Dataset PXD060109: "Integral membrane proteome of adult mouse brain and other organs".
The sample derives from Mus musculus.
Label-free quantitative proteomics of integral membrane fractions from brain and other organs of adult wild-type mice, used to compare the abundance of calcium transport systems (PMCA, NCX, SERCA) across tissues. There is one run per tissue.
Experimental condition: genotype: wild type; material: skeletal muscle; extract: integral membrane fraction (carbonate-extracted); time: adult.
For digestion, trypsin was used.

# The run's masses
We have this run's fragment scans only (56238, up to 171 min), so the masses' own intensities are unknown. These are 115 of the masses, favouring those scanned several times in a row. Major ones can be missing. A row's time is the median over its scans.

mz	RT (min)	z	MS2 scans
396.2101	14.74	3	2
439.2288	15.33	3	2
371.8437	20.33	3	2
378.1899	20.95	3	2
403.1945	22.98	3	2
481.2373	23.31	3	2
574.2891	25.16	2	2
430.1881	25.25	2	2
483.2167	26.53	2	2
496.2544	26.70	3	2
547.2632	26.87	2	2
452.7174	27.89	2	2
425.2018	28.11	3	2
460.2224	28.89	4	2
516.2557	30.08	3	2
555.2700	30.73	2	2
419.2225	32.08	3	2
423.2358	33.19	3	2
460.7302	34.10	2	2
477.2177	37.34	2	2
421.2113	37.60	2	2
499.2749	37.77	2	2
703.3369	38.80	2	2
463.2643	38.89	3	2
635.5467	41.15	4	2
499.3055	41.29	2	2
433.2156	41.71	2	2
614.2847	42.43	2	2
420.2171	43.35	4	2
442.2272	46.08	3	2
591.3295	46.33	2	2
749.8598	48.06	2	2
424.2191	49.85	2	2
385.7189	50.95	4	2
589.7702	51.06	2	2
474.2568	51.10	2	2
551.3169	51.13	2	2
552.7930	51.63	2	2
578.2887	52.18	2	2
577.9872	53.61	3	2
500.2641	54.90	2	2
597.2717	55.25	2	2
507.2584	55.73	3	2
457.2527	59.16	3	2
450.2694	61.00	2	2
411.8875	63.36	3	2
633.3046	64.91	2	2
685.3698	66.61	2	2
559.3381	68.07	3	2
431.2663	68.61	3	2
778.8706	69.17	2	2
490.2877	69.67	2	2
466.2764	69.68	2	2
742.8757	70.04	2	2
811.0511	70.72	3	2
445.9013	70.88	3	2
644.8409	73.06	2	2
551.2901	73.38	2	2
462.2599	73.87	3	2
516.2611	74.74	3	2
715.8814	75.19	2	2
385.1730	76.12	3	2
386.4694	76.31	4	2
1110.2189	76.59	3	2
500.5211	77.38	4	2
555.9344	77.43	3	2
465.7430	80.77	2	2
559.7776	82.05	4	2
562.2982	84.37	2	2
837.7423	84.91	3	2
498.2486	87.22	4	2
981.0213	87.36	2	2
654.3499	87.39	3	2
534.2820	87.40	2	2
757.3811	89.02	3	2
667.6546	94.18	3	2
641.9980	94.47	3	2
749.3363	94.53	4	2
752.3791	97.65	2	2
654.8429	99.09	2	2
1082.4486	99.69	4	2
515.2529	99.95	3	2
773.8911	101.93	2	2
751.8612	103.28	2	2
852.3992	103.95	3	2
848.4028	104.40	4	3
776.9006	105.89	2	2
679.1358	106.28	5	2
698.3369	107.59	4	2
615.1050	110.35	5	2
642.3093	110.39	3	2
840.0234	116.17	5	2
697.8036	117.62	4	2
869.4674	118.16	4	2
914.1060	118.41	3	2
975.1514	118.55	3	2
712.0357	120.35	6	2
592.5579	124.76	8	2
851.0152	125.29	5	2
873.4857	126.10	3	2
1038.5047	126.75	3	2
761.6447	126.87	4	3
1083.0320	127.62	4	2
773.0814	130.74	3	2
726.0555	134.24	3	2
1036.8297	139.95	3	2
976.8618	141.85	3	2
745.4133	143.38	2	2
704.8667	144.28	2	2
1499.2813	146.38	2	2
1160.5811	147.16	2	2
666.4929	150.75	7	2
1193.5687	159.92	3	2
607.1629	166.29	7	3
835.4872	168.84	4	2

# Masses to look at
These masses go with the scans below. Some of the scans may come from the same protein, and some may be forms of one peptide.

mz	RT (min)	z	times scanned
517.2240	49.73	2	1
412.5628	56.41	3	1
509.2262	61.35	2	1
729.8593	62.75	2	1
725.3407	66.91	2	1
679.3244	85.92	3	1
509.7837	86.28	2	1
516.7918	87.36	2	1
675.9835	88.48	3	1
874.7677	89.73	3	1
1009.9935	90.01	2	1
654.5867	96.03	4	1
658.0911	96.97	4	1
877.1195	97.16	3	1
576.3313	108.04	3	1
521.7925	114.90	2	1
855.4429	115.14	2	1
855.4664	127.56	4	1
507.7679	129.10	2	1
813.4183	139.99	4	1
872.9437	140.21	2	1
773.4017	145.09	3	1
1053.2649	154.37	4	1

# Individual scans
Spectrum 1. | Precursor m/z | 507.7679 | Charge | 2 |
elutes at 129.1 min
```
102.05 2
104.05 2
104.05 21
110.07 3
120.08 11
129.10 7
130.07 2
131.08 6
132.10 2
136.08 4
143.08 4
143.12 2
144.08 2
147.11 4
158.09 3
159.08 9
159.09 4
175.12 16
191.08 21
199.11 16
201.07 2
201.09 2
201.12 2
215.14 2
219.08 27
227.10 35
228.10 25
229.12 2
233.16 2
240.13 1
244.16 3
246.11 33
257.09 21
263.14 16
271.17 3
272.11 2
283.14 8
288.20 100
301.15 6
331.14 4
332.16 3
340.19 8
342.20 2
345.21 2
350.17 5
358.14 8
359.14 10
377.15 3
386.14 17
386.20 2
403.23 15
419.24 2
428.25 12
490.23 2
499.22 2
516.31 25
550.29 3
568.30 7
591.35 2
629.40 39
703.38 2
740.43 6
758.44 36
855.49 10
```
Best candidate: [Formyl]-MPELIDIR - 0.90
Ions assigned: y1+ 175.12; y2+ 288.20; y3+ 403.23; y4+ 516.31; y5+ 629.40; y6+ 758.44; y7+ 855.49; y7++ 428.25; b2+ 257.09; b3+ 386.14; b4+ 499.22; y1-NH3+ 158.09; y2-NH3+ 271.17; y3-NH3+ 386.20; y6-H2O+ 740.43; y7-H2O++ 419.24; a3+ 358.14; int(PE-CO) 199.11; int(ID-CO) 201.12; int(PE) 227.10; int(ID) 229.12; int(PEL) 340.19; int(LID) 342.20; int(PELID) 568.30; immonium E 102.05; immonium M 104.05

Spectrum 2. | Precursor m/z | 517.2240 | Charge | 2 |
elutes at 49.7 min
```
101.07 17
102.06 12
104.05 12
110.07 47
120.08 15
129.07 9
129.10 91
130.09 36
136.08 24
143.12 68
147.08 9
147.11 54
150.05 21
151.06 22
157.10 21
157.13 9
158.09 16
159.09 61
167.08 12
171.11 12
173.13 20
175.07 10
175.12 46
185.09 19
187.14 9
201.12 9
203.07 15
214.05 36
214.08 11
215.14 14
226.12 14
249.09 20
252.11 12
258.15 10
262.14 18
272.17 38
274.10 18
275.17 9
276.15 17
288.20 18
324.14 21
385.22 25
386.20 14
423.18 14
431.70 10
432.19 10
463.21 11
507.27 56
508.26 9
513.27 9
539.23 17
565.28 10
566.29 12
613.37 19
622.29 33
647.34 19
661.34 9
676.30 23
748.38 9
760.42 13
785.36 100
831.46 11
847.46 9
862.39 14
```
Best candidate: TM[Oxidation]YDGFQR - 0.99
Ions assigned: y1+ 175.12; y4+ 507.27; y5+ 622.29; y6+ 785.36; b2+ 249.09; y1-NH3+ 158.09; b2-CH4SO+ 185.09; immonium Q 101.07; immonium M 104.05; immonium F 120.08; immonium Y 136.08

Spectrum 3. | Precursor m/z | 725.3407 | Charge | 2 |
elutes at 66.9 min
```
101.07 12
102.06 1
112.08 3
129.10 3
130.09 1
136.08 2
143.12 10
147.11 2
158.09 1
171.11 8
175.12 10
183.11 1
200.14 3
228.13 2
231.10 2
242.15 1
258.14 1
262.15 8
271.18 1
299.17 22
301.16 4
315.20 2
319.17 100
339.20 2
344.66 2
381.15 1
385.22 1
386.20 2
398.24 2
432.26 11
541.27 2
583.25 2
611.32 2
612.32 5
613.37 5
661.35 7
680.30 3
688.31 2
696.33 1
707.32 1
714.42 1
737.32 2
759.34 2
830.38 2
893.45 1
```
Best candidate: GIQVSNNGPC[Trioxidation]LGSR - 0.90
Ions assigned: y1+ 175.12; y2+ 262.15; y3+ 319.17; y4+ 432.26; y5+ 583.25; y6+ 680.30; y7+ 737.32; b2+ 171.11; b3+ 299.17; b4+ 398.24; y1-NH3+ 158.09; y3-H2O+ 301.16; b7-NH3+ 696.33; a2+ 143.12; a3+ 271.18; int(QV-CO) 200.14; int(QV) 228.13; int(IQ) 242.15; int(LGS) 258.14; immonium Q 101.07

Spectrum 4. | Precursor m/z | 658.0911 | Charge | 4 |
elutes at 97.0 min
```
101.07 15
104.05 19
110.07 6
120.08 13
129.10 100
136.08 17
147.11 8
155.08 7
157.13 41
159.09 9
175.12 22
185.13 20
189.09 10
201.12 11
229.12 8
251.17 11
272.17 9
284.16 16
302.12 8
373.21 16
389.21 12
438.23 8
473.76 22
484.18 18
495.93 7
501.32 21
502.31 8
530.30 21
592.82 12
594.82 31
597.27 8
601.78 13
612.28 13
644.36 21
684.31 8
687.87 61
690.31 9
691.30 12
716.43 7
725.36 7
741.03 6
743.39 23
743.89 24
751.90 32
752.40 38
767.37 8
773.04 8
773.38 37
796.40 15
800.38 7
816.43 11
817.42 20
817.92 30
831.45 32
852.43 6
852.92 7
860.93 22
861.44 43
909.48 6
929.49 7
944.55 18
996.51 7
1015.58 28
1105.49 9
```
Best candidate: ALK[Methyl]PPC[Carbamidomethyl]DLSMQSVEIAGTTDGIRR - 0.45; or ALKPPC[Carbamidomethyl]D[Methyl]LSMQSVEIAGTTDGIRR - 0.45; or other - 0.10
Ions assigned (first sequence): y1+ 175.12; y4+ 501.32; y4++ 251.17; y8++ 438.23; y9++ 473.76; y10++ 530.30; y11++ 594.82; y12++ 644.36; y13++ 687.87; y14++ 751.90; y15++ 817.42; y16++ 860.93; b2+ 185.13; b7+ 796.40; b8+ 909.48; b9+ 996.51; y9-NH3+ 929.49; y14-NH3++ 743.39; y16-NH3++ 852.43; a2+ 157.13; immonium Q 101.07; immonium M 104.05; y14-NH3++ M+1 743.89; y14++ M+1 752.40; y15++ M+1 817.92; y16++ M+1 861.44

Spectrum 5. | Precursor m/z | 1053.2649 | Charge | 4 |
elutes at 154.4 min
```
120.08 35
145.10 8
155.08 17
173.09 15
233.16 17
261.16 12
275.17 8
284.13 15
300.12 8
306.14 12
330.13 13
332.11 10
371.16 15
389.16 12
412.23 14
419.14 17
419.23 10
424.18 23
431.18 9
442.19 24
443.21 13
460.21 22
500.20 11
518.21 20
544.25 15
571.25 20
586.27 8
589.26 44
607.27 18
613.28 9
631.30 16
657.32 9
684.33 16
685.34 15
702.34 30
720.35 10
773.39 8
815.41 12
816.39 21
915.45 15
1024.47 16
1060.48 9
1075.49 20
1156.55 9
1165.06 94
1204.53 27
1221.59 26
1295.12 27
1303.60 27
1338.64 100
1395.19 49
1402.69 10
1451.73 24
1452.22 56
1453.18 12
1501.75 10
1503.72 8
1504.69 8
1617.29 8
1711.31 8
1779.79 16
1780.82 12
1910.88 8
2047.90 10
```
Best candidate: ATESAFIASTDDVLISFLPLAHMFETVVEC[Carbamidomethyl]VMLC[Carbamidomethyl]HGAK - 0.99
Ions assigned: y3+ 275.17; y4+ 412.23; y6+ 685.34; y7+ 816.39; y8+ 915.45; y9+ 1075.49; y10+ 1204.53; y11+ 1303.60; y13+ 1503.72; y15+ 1779.79; y16+ 1910.88; y17+ 2047.90; y17++ 1024.47; y20++ 1165.06; y21++ 1221.59; y22++ 1295.12; y23++ 1338.64; y24++ 1395.19; y25++ 1451.73; b2+ 173.09; b4+ 389.16; b5+ 460.21; b6+ 607.27; b7+ 720.35; y20-NH3++ 1156.55; b2-H2O+ 155.08; b3-H2O+ 284.13; b4-H2O+ 371.16; b5-H2O+ 442.19; b6-H2O+ 589.26; b7-H2O+ 702.34; b8-H2O+ 773.39; a2+ 145.10; int(FI-CO) 233.16; int(FI) 261.16; int(SAF) 306.14; int(DDV) 330.13; int(TDD) 332.11; int(STDD) 419.14; int(SAFI) 419.23; int(TDDV) 431.18; int(DDVL) 443.21; immonium F 120.08; y25++ M+1 1452.22

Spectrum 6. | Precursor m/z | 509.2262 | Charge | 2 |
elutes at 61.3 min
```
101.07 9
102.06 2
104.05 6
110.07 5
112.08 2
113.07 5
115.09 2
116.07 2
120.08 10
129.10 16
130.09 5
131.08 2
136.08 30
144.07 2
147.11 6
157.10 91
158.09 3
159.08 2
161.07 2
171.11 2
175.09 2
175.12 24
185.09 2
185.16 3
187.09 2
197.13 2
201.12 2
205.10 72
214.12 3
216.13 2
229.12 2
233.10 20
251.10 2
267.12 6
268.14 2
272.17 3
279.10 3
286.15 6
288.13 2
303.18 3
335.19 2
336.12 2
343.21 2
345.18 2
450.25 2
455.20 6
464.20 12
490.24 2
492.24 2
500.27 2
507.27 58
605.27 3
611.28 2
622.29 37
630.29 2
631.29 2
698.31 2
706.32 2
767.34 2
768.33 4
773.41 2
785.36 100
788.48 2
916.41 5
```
Relative to scan 2, this peptide measures about 16.00 Da lighter. Shared peaks include scan 2's y1+, y4+, y5+ and y6+. Moved by the same mass: scan 2's b2+ to 233.10.
Best candidate: TMYDGFQR - 0.99
Ions assigned: y1+ 175.12; y2+ 303.18; y3+ 450.25; y4+ 507.27; y5+ 622.29; y6+ 785.36; b2+ 233.10; y1-NH3+ 158.09; y2-NH3+ 286.15; y4-NH3+ 490.24; y5-NH3+ 605.27; y6-H2O+ 767.34; y6-NH3+ 768.33; a2+ 205.10; int(YD-CO) 251.10; int(YD) 279.10; int(YDG) 336.12; immonium Q 101.07; immonium M 104.05; immonium F 120.08; immonium Y 136.08

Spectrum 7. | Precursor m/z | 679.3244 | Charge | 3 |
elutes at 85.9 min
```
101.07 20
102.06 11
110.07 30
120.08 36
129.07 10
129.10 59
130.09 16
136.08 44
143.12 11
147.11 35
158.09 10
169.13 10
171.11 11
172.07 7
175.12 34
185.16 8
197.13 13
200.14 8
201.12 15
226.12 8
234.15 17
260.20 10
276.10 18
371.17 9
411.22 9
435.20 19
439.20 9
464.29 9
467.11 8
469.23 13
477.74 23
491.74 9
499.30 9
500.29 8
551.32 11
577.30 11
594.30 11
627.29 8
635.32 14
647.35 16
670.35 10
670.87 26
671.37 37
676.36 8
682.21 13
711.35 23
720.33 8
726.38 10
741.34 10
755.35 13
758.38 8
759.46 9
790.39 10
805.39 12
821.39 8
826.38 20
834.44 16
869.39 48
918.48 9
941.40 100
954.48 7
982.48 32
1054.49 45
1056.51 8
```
Best candidate: GAM[Oxidation]ITHQNIIN[Deamidated]DC[Carbamidomethyl]SGFIK - 0.99
Ions assigned: y1+ 147.11; y2+ 260.20; y4+ 464.29; y5+ 551.32; y6+ 711.35; y7+ 826.38; y8+ 941.40; y9+ 1054.49; b2+ 129.07; b3+ 276.10; b6+ 627.29; b7+ 755.35; b8+ 869.39; b8++ 435.20; b9+ 982.48; b9++ 491.74; y1-H2O+ 129.10; y1-NH3+ 130.09; b4-H2O+ 371.17; b8-CH4SO+ 805.39; b9-CH4SO+ 918.48; a2+ 101.07; a9+ 954.48; immonium H 110.07; immonium F 120.08

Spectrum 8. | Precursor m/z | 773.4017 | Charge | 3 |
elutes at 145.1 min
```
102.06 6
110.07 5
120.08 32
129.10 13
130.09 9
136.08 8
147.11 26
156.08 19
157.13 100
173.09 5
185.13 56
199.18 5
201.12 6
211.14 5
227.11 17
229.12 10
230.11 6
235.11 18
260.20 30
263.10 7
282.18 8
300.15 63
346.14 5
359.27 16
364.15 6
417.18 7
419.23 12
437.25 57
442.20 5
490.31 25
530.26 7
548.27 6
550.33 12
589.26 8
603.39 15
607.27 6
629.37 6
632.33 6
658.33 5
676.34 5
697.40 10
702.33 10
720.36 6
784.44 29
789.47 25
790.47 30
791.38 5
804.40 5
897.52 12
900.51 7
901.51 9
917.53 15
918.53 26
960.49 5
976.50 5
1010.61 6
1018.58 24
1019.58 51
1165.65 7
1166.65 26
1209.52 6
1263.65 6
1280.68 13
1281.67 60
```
Against scan 5, this peptide measures about 1891.85 Da lighter. Shared peaks include scan 5's b2+, b6+ and b7+.
Best candidate: ATESAFIASTDDVLISFLPLAH - 0.99
Ions assigned: y1+ 156.08; y2+ 227.11; y4+ 437.25; y5+ 550.33; y6+ 697.40; y7+ 784.44; y8+ 897.52; y9+ 1010.61; b2+ 173.09; b6+ 607.27; b7+ 720.36; b12+ 1209.52; b5-H2O+ 442.20; b6-H2O+ 589.26; int(PLA) 282.18; int(SAFI) 419.23; immonium E 102.06; immonium H 110.07; immonium F 120.08

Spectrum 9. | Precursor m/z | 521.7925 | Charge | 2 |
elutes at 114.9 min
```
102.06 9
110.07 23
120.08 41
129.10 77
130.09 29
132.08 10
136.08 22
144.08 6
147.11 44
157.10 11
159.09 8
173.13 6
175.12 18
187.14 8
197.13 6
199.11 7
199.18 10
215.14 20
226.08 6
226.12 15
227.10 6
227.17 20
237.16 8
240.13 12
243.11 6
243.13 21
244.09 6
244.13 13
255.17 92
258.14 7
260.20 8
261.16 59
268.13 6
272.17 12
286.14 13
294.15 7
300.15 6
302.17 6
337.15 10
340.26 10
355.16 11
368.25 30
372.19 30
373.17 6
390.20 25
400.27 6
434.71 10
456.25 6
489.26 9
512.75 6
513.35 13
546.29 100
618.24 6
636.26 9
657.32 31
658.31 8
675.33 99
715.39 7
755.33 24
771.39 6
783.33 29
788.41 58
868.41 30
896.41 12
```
Best candidate: [Formyl]-LLLEGVENK - 0.90
Ions assigned: y1+ 147.11; y2+ 261.16; y3+ 390.20; y4+ 489.26; y5+ 546.29; y6+ 675.33; y7+ 788.41; b2+ 255.17; b3+ 368.25; y1-H2O+ 129.10; y1-NH3+ 130.09; y2-NH3+ 244.13; y3-H2O+ 372.19; y3-NH3+ 373.17; y6-H2O+ 657.32; y6-NH3+ 658.31; y7-NH3+ 771.39; b2-H2O+ 237.16; a2+ 227.17; a3+ 340.26; int(GV) 157.10; int(LE-CO) 215.14; int(EN-H2O) 226.08; int(LE) 243.13; int(EN) 244.09; int(EGV-H2O) 268.13; int(EGV) 286.14; int(LEG) 300.15; immonium E 102.06

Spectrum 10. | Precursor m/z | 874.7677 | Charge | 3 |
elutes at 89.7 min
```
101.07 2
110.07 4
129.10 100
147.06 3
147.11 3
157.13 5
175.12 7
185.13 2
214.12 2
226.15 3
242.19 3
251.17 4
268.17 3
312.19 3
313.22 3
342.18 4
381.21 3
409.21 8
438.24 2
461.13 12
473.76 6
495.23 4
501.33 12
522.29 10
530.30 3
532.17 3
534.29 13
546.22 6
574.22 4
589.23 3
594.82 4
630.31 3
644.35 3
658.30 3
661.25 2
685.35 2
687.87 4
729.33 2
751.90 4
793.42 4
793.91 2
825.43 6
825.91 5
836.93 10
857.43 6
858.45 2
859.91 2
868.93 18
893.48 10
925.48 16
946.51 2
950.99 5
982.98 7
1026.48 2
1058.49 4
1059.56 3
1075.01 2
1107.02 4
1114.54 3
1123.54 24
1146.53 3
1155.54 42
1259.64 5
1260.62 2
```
Best candidate: ALKPPC[Trioxidation]DLSM[Oxidation]QSVEIAGTTDGIRR - 0.90
Ions assigned: y1+ 175.12; y4+ 501.33; y4++ 251.17; y8++ 438.24; y9+ 946.51; y9++ 473.76; y10++ 530.30; y11++ 594.82; y12++ 644.35; y13++ 687.87; y14++ 751.90; y15++ 825.43; y16++ 868.93; y17++ 925.48; y18++ 982.98; y19++ 1058.49; y20++ 1107.02; y21++ 1155.54; b2+ 185.13; b3+ 313.22; b22++ 1146.53; y8-NH3+ 858.45; y15-CH4SO++ 793.42; y16-CH4SO++ 836.93; y16-H2O++ 859.91; y17-CH4SO++ 893.48; y18-CH4SO++ 950.99; y19-CH4SO++ 1026.48; y20-CH4SO++ 1075.01; y21-CH4SO++ 1123.54; a2+ 157.13; int(PPC[Trioxidation]D) 461.13; int(PPC[Trioxidation]DL) 574.22; int(PPC[Trioxidation]DLS) 661.25; immonium Q 101.07

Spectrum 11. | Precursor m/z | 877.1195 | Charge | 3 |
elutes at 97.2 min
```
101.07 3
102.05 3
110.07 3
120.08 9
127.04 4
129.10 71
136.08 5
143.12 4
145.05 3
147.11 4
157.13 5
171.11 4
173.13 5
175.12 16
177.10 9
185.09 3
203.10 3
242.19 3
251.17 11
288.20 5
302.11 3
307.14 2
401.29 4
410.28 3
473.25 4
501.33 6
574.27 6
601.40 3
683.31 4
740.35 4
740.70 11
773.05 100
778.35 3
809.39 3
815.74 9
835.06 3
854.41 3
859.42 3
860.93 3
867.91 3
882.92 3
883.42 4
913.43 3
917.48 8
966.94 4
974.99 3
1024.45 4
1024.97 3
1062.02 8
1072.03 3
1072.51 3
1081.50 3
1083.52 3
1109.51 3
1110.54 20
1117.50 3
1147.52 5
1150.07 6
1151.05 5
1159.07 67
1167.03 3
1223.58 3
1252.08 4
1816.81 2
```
Best candidate: ALKPPC[Propionamide]DLSMQSVEIAGTTDGIRR - 0.40; or other - 0.60
Ions assigned: y1+ 175.12; y4+ 501.33; y4++ 251.17; y16++ 860.93; y17++ 917.48; y18++ 974.99; y19++ 1062.02; y20++ 1110.54; y21++ 1159.07; y21+++ 773.05; b4+ 410.28; b22++ 1150.07; a2+ 157.13; immonium Q 101.07; immonium E 102.05

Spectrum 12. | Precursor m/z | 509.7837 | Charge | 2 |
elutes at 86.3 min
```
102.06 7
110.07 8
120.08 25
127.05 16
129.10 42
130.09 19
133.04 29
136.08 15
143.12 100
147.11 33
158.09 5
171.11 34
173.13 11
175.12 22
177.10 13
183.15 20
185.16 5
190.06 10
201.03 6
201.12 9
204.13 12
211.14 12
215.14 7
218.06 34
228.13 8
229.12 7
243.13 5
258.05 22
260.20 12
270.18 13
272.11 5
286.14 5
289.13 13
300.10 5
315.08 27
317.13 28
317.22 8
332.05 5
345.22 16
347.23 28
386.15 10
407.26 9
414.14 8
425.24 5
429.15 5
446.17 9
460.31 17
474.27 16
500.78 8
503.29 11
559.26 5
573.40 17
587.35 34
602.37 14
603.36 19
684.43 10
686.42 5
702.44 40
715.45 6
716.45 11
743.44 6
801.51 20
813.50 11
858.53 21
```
Best candidate: C[Carbamidomethyl]GVEIISLK - 0.99
Ions assigned: y1+ 147.11; y2+ 260.20; y3+ 347.23; y4+ 460.31; y5+ 573.40; y6+ 702.44; y7+ 801.51; y8+ 858.53; b2+ 218.06; b3+ 317.13; b4+ 446.17; b5+ 559.26; y1-H2O+ 129.10; y1-NH3+ 130.09; y6-H2O+ 684.43; a1+ 133.04; a2+ 190.06; a3+ 289.13; precursor-H2O++ 500.78; int(GVE) 286.14; immonium E 102.06

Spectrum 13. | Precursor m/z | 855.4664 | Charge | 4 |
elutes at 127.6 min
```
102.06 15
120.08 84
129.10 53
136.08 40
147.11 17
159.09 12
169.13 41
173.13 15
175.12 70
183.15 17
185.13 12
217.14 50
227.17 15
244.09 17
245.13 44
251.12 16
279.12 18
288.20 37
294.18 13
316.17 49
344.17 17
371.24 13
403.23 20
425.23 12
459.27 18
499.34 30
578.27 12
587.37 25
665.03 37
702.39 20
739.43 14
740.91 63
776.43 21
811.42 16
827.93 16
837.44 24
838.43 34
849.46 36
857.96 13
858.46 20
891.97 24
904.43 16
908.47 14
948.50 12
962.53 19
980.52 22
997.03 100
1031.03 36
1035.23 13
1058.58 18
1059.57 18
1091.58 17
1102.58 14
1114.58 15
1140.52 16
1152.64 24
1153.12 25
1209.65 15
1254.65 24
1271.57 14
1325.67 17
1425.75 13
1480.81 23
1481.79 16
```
Best candidate: LLLEGVENKLTPC[Carbamidomethyl]LKIIVIMDSYGSDLVER at M+1 - 0.60; or other - 0.40
Ions assigned: y1+ 175.12; y3+ 403.23; y5++ 316.17; y10+ 1140.52; y11+ 1271.57; b2+ 227.17; immonium E 102.06; immonium Y 136.08

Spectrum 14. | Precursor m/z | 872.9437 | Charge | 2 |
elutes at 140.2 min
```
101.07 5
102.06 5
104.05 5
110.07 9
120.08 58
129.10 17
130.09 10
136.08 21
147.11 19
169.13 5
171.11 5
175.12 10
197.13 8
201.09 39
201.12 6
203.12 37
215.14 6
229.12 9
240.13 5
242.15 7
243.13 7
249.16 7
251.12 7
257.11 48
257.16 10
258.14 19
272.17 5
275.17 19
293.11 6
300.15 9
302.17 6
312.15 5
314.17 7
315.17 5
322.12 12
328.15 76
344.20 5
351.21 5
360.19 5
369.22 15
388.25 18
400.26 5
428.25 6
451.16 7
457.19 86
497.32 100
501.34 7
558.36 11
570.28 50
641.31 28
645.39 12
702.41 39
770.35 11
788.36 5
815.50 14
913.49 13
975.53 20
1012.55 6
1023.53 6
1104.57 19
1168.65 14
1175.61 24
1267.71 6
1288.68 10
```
Best candidate: [Formyl]-EVAELAEC[Carbamidomethyl]IGSGLIQK - 0.90
Ions assigned: y1+ 147.11; y2+ 275.17; y3+ 388.25; y4+ 501.34; y5+ 558.36; y6+ 645.39; y7+ 702.41; y8+ 815.50; y9+ 975.53; y10+ 1104.57; y11+ 1175.61; y12+ 1288.68; b2+ 257.11; b3+ 328.15; b4+ 457.19; b5+ 570.28; b6+ 641.31; b7+ 770.35; y1-H2O+ 129.10; y1-NH3+ 130.09; y2-H2O+ 257.16; y2-NH3+ 258.14; a2+ 229.12; a3+ 300.15; int(VA) 171.11; int(AE) 201.09; int(EL-CO) 215.14; int(IQ) 242.15; int(EL) 243.13; int(AEL) 314.17; int(IGSG) 315.17; immonium Q 101.07; immonium E 102.06

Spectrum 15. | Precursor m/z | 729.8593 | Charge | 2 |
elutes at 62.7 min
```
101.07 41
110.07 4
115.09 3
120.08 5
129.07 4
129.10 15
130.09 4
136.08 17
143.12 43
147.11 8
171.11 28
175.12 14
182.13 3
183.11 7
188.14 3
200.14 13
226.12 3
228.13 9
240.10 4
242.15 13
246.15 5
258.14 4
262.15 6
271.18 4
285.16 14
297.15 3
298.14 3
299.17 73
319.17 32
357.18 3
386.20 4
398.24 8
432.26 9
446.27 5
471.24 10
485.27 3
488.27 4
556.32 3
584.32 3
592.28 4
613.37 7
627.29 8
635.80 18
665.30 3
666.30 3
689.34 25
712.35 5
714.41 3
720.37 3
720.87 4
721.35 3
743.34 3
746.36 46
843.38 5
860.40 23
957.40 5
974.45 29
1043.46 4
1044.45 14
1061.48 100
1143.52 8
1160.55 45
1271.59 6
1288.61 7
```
Relative to scan 3, this peptide measures about 9.04 Da heavier. The peaks in common include that scan's b2+, b3+, b4+, y1+, y2+, y3+ and y4+. Moved by the same mass: scan 3's y5+ to 592.28, y6+ to 689.34, y7+ to 746.36.
Best candidate: GIQVSNNGPC[Carbamidomethyl]LGSR - 0.99
Ions assigned: y1+ 175.12; y2+ 262.15; y3+ 319.17; y4+ 432.26; y5+ 592.28; y6+ 689.34; y7+ 746.36; y8+ 860.40; y9+ 974.45; y10+ 1061.48; y11+ 1160.55; y12+ 1288.61; b2+ 171.11; b3+ 299.17; b4+ 398.24; b5+ 485.27; y8-NH3+ 843.38; y10-NH3+ 1044.45; y11-NH3+ 1143.52; y12-NH3+ 1271.59; y12-H2O++ 635.80; a2+ 143.12; a3+ 271.18; precursor-NH3++ 721.35; int(QV-CO) 200.14; int(QV) 228.13; int(IQ) 242.15; int(LGS) 258.14; immonium Q 101.07

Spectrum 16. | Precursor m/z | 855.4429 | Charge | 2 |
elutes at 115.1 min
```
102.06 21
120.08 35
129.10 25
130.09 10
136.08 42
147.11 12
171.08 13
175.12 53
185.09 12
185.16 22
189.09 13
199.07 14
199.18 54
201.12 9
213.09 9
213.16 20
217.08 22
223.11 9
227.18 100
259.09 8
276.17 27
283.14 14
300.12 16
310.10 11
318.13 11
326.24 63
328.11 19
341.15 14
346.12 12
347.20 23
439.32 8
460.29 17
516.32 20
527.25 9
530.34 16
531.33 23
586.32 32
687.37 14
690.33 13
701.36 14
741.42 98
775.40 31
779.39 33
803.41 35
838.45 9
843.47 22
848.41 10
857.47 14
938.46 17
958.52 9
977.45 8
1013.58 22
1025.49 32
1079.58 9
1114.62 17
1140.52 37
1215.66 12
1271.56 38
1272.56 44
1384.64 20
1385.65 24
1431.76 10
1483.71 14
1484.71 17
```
Best candidate: IIVIMDSYGSDLVER - 0.99
Ions assigned: y1+ 175.12; y4+ 516.32; y7+ 775.40; y8+ 938.46; y9+ 1025.49; y10+ 1140.52; y11+ 1271.56; y12+ 1384.64; y13+ 1483.71; b2+ 227.18; b3+ 326.24; b4+ 439.32; a2+ 199.18; immonium E 102.06; immonium Y 136.08; y11+ M+1 1272.56; y12+ M+1 1385.65; y13+ M+1 1484.71

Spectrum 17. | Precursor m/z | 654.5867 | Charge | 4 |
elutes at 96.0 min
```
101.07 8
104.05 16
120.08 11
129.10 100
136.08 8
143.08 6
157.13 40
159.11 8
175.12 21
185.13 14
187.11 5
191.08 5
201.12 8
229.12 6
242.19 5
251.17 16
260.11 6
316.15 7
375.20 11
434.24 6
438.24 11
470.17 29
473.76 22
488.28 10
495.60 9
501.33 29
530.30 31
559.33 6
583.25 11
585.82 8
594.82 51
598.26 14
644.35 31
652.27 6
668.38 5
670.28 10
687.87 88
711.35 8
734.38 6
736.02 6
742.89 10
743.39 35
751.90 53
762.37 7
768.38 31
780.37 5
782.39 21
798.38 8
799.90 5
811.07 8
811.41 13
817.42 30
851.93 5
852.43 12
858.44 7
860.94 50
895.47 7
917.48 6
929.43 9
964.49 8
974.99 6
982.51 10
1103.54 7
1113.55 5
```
Against scan 10, the neutral mass is about 6.96 Da lighter. Recurring here: scan 10's y4++, y8++, y9++, y10++, y11++, y12++, y13++ and y14++. Shifted by that mass, divided by the ion's charge: that scan's y20++ to 1103.54.
Best candidate: ALKPPC[Carbamidomethyl]DLSMQSVEIAGTTDGIRR - 0.99
Ions assigned: y1+ 175.12; y4+ 501.33; y4++ 251.17; y8++ 438.24; y9++ 473.76; y10++ 530.30; y11++ 594.82; y12++ 644.35; y13++ 687.87; y14++ 751.90; y15++ 817.42; y16++ 860.94; y17++ 917.48; y18++ 974.99; y20++ 1103.54; y20+++ 736.02; y21+++ 768.38; y22+++ 811.07; b2+ 185.13; b7+ 782.39; b8+ 895.47; b9+ 982.51; b10+ 1113.55; y8-NH3+ 858.44; y11-H2O++ 585.82; y14-H2O++ 742.89; y14-NH3++ 743.39; y16-H2O++ 851.93; y16-NH3++ 852.43; b9-H2O+ 964.49; a2+ 157.13; int(SV-CO) 159.11; int(SV) 187.11; int(LS) 201.12; int(DL) 229.12; int(LK) 242.19; int(MQ) 260.11; int(DLS) 316.15; int(PPC[Carbamidomethyl]D) 470.17; int(PPC[Carbamidomethyl]DL) 583.25; int(PPC[Carbamidomethyl]DLS) 670.28; immonium Q 101.07; immonium M 104.05; y22+++ M+1 811.41

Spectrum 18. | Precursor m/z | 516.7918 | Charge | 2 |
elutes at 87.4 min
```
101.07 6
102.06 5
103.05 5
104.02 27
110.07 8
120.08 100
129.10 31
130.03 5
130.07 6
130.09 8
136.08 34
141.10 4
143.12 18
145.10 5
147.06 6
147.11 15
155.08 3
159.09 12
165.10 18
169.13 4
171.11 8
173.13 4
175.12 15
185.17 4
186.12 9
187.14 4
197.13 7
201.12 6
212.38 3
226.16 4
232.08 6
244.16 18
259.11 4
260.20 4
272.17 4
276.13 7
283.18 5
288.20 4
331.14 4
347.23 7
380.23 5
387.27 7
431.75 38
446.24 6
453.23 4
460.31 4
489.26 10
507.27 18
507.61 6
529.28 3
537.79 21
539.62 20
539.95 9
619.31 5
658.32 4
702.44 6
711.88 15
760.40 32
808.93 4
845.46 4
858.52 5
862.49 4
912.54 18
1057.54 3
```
Best candidate: C[Propionamide]GVEIISLK - 0.40; or other - 0.60
Ions assigned: y1+ 147.11; y2+ 260.20; y3+ 347.23; y4+ 460.31; y6+ 702.44; y8+ 858.52; b2+ 232.08; b3+ 331.14; y1-H2O+ 129.10; y1-NH3+ 130.09; a1+ 147.06; immonium E 102.06

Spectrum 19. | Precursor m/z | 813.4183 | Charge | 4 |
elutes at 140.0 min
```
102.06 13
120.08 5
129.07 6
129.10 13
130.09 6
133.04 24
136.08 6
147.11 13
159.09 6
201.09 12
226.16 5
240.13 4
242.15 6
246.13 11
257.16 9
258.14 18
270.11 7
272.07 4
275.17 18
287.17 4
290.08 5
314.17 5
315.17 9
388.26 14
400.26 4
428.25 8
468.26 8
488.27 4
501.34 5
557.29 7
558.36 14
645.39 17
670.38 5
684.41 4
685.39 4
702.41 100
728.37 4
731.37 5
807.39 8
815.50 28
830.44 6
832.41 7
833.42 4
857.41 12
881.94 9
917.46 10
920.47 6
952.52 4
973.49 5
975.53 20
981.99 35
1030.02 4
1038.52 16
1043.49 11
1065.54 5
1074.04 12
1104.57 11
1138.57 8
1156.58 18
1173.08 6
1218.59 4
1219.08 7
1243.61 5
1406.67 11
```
Compared with scan 14, the neutral mass is about 1505.77 Da heavier. The peaks in common include scan 14's y3+, y4+, y5+, y6+, y7+, y8+, y9+ and y10+.
Best candidate: KPNQPYEWISYKEVAELAEC[Carbamidomethyl]IGSGLIQK - 0.99
Ions assigned: y1+ 147.11; y2+ 275.17; y3+ 388.26; y4+ 501.34; y5+ 558.36; y6+ 645.39; y7+ 702.41; y8+ 815.50; y9+ 975.53; y9++ 488.27; y10+ 1104.57; b2+ 226.16; b4+ 468.26; b6+ 728.37; b7+ 857.41; b8+ 1043.49; b9+ 1156.58; b10+ 1243.61; b11+ 1406.67; b13++ 832.41; b14++ 881.94; b15++ 917.46; b16++ 981.99; b17++ 1038.52; b18++ 1074.04; b19++ 1138.57; b20++ 1218.59; y1-H2O+ 129.10; y1-NH3+ 130.09; y2-H2O+ 257.16; y2-NH3+ 258.14; y7-H2O+ 684.41; y7-NH3+ 685.39; int(AE) 201.09; int(IQ) 242.15; int(EC[Carbamidomethyl]-H2O) 272.07; int(EC[Carbamidomethyl]) 290.08; int(AEL) 314.17; int(IGSG) 315.17; int(KEVA) 428.25; immonium E 102.06; immonium C(cam) 133.04; immonium Y 136.08; immonium W 159.09; b20++ M+1 1219.08

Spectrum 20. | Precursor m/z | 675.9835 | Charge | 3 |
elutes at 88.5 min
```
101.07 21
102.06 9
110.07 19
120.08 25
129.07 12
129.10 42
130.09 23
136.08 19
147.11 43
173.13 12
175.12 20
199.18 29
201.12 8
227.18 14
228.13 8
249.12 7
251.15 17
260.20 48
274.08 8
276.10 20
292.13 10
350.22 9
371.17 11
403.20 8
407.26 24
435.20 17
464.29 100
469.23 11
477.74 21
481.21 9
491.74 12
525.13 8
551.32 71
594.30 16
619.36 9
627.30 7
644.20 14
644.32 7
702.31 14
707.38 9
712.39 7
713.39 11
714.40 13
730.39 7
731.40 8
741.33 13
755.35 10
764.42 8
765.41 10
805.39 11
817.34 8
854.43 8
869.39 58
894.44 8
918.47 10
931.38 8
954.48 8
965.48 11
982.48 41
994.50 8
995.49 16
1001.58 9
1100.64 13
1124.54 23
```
Relative to scan 7, the neutral mass is about 10.02 Da lighter. Recurring here: that scan's b8+, b8++, b9+, b9++, y1+, y2+, y4+ and y5+. Shifted by that mass: that scan's y8+ to 931.38.
Best candidate: GAM[Oxidation]ITHQNIINDC[Trioxidation]SGFIK - 0.90
Ions assigned: y1+ 147.11; y2+ 260.20; y3+ 407.26; y4+ 464.29; y5+ 551.32; y6+ 702.31; y7+ 817.34; y8+ 931.38; b2+ 129.07; b3+ 276.10; b7+ 755.35; b8+ 869.39; b8++ 435.20; b9+ 982.48; b9++ 491.74; y1-H2O+ 129.10; y1-NH3+ 130.09; b4-H2O+ 371.17; b8-CH4SO+ 805.39; b9-CH4SO+ 918.47; a2+ 101.07; a9+ 954.48; int(II-CO) 199.18; int(II) 227.18; int(NI) 228.13; int(SGF) 292.13; int(THQN) 481.21; immonium H 110.07; immonium F 120.08

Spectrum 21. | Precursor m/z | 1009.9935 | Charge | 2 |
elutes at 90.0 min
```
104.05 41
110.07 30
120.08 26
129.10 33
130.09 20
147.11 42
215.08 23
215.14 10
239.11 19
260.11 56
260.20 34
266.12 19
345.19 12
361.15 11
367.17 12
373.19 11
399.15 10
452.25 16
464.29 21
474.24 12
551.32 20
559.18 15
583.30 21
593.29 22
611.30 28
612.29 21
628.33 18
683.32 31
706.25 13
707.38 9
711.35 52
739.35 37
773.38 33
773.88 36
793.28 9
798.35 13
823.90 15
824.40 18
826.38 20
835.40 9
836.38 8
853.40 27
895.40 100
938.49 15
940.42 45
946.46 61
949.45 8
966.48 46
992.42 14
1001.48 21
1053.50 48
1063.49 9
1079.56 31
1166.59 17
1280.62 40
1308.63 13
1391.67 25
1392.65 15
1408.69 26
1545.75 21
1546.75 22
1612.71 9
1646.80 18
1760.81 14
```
Compared with scan 20, the neutral mass is about 6.96 Da lighter. Shared peaks include scan 20's y1+, y2+, y4+ and y5+.
Best candidate: GAMITHQNIINDC[Carbamidomethyl]SGFIK - 0.99
Ions assigned: y1+ 147.11; y2+ 260.20; y4+ 464.29; y5+ 551.32; y6+ 711.35; y7+ 826.38; y8+ 940.42; y9+ 1053.50; y10+ 1166.59; y11+ 1280.62; y12+ 1408.69; y13+ 1545.75; y13++ 773.38; y14+ 1646.80; y14++ 823.90; b3+ 260.11; b4+ 373.19; b5+ 474.24; b6+ 611.30; b7+ 739.35; b8+ 853.40; b9+ 966.48; b10+ 1079.56; b12+ 1308.63; b15+ 1612.71; y1-H2O+ 129.10; y1-NH3+ 130.09; y12-NH3+ 1391.67; b6-H2O+ 593.29; b8-H2O+ 835.40; b8-NH3+ 836.38; b9-NH3+ 949.45; b15-NH3++ 798.35; a4+ 345.19; a6+ 583.30; a9+ 938.49; precursor-NH3++ 1001.48; int(IT) 215.14; int(TH) 239.11; int(HQ) 266.12; int(THQ) 367.17; immonium M 104.05; immonium H 110.07; immonium F 120.08; y13++ M+1 773.88; y13+ M+1 1546.75

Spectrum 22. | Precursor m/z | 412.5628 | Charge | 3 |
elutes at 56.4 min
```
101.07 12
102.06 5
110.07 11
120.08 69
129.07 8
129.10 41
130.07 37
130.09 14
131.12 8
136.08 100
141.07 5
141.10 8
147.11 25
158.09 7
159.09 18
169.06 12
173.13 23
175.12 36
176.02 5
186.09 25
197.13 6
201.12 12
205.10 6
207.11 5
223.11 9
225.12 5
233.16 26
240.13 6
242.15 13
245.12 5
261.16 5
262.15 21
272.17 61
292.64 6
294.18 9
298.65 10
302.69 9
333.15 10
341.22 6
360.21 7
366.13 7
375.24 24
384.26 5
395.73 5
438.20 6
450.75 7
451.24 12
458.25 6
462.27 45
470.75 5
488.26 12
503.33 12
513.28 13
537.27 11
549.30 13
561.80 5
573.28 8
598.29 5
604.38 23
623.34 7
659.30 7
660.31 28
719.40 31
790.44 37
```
Best candidate: IFGQAN[Deamidated]TSLKR - 0.99
Ions assigned: y1+ 175.12; y4+ 503.33; y5+ 604.38; y5++ 302.69; y6+ 719.40; y6++ 360.21; y7+ 790.44; y7++ 395.73; y9++ 488.26; y10++ 561.80; b2+ 261.16; y1-NH3+ 158.09; y5-NH3++ 294.18; y8-H2O++ 450.75; y8-NH3++ 451.24; a2+ 233.16; int(FGQ) 333.15; immonium Q 101.07; immonium F 120.08

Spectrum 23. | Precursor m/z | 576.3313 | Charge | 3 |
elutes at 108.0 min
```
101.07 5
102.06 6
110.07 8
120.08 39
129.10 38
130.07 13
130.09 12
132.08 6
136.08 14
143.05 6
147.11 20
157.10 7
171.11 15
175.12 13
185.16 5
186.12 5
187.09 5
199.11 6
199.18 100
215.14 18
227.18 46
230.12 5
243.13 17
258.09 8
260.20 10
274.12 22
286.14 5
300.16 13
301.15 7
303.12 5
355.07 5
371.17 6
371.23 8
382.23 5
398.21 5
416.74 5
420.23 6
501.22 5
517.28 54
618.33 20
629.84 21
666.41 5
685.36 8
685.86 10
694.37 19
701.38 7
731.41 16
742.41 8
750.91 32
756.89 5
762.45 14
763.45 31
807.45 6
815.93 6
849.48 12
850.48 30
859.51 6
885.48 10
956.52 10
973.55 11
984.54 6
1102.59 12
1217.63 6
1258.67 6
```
Best candidate: LLLEGVENKLTPC[Carbamidomethyl]LK - 0.99
Ions assigned: y1+ 147.11; y2+ 260.20; y3+ 420.23; y4+ 517.28; y5+ 618.33; y6+ 731.41; y7+ 859.51; y8+ 973.55; y9+ 1102.59; y11+ 1258.67; y11++ 629.84; y12++ 694.37; y13++ 750.91; y14++ 807.45; b2+ 227.18; y1-H2O+ 129.10; y1-NH3+ 130.09; y5-NH3++ 301.15; y8-NH3+ 956.52; y12-H2O++ 685.36; a2+ 199.18; int(GV) 157.10; int(TP-CO) 171.11; int(TP) 199.11; int(LT) 215.14; int(LE) 243.13; int(PC[Carbamidomethyl]) 258.09; int(EGV) 286.14; int(LEG) 300.16; int(PC[Carbamidomethyl]L) 371.17; immonium E 102.06; y12-H2O++ M+1 685.86

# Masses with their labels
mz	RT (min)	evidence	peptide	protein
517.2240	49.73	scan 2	TM[Oxidation]YDGFQR	Acsl1
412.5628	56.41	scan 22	IFGQAN[Deamidated]TSLKR	Acsl1
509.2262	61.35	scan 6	TMYDGFQR	Acsl1
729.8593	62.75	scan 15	GIQVSNNGPC[Carbamidomethyl]LGSR	Acsl1
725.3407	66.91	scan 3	GIQVSNNGPC[Trioxidation]LGSR	Acsl1
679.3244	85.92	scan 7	GAM[Oxidation]ITHQNIIN[Deamidated]DC[Carbamidomethyl]SGFIK	Acsl1
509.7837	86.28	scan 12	C[Carbamidomethyl]GVEIISLK	Acsl1
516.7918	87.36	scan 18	C[Propionamide]GVEIISLK (only a guess)	Acsl1, if the peptide is right
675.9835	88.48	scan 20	GAM[Oxidation]ITHQNIINDC[Trioxidation]SGFIK	Acsl1
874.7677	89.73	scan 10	ALKPPC[Trioxidation]DLSM[Oxidation]QSVEIAGTTDGIRR	Acsl1
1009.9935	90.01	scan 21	GAMITHQNIINDC[Carbamidomethyl]SGFIK	Acsl1
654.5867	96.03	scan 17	ALKPPC[Carbamidomethyl]DLSMQSVEIAGTTDGIRR	Acsl1
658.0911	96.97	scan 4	ALK[Methyl]PPC[Carbamidomethyl]DLSMQSVEIAGTTDGIRR (site uncertain)	Acsl1
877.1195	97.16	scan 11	ALKPPC[Propionamide]DLSMQSVEIAGTTDGIRR (only a guess)	Acsl1, if the peptide is right
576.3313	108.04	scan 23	LLLEGVENKLTPC[Carbamidomethyl]LK	Acsl1
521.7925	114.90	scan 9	[Formyl]-LLLEGVENK	Acsl1
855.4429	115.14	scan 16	IIVIMDSYGSDLVER	Acsl1
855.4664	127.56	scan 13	LLLEGVENKLTPC[Carbamidomethyl]LKIIVIMDSYGSDLVER at M+1 (uncertain)	Acsl1, if the peptide is right
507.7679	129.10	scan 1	[Formyl]-MPELIDIR	Acsl1
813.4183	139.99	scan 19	KPNQPYEWISYKEVAELAEC[Carbamidomethyl]IGSGLIQK	Acsl1
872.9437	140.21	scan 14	[Formyl]-EVAELAEC[Carbamidomethyl]IGSGLIQK	Acsl1
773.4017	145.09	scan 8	ATESAFIASTDDVLISFLPLAH	Acsl1
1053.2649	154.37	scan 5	ATESAFIASTDDVLISFLPLAHMFETVVEC[Carbamidomethyl]VMLC[Carbamidomethyl]HGAK	Acsl1

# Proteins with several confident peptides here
- Scans 1, 2, 3, 4, 5, 6, 7, 8, 9, 10, 12, 14, 15, 16, 17, 19, 20, 21, 22 and 23: 14 peptides of Long-chain-fatty-acid--CoA ligase 1 (Acsl1, P41216). These scans cover residues 12-19, 50-73, 92-141, 209-238, 242-250, 286-341 and 378-388 of its 699 residues. Scans 11, 13 and 18 may belong here too.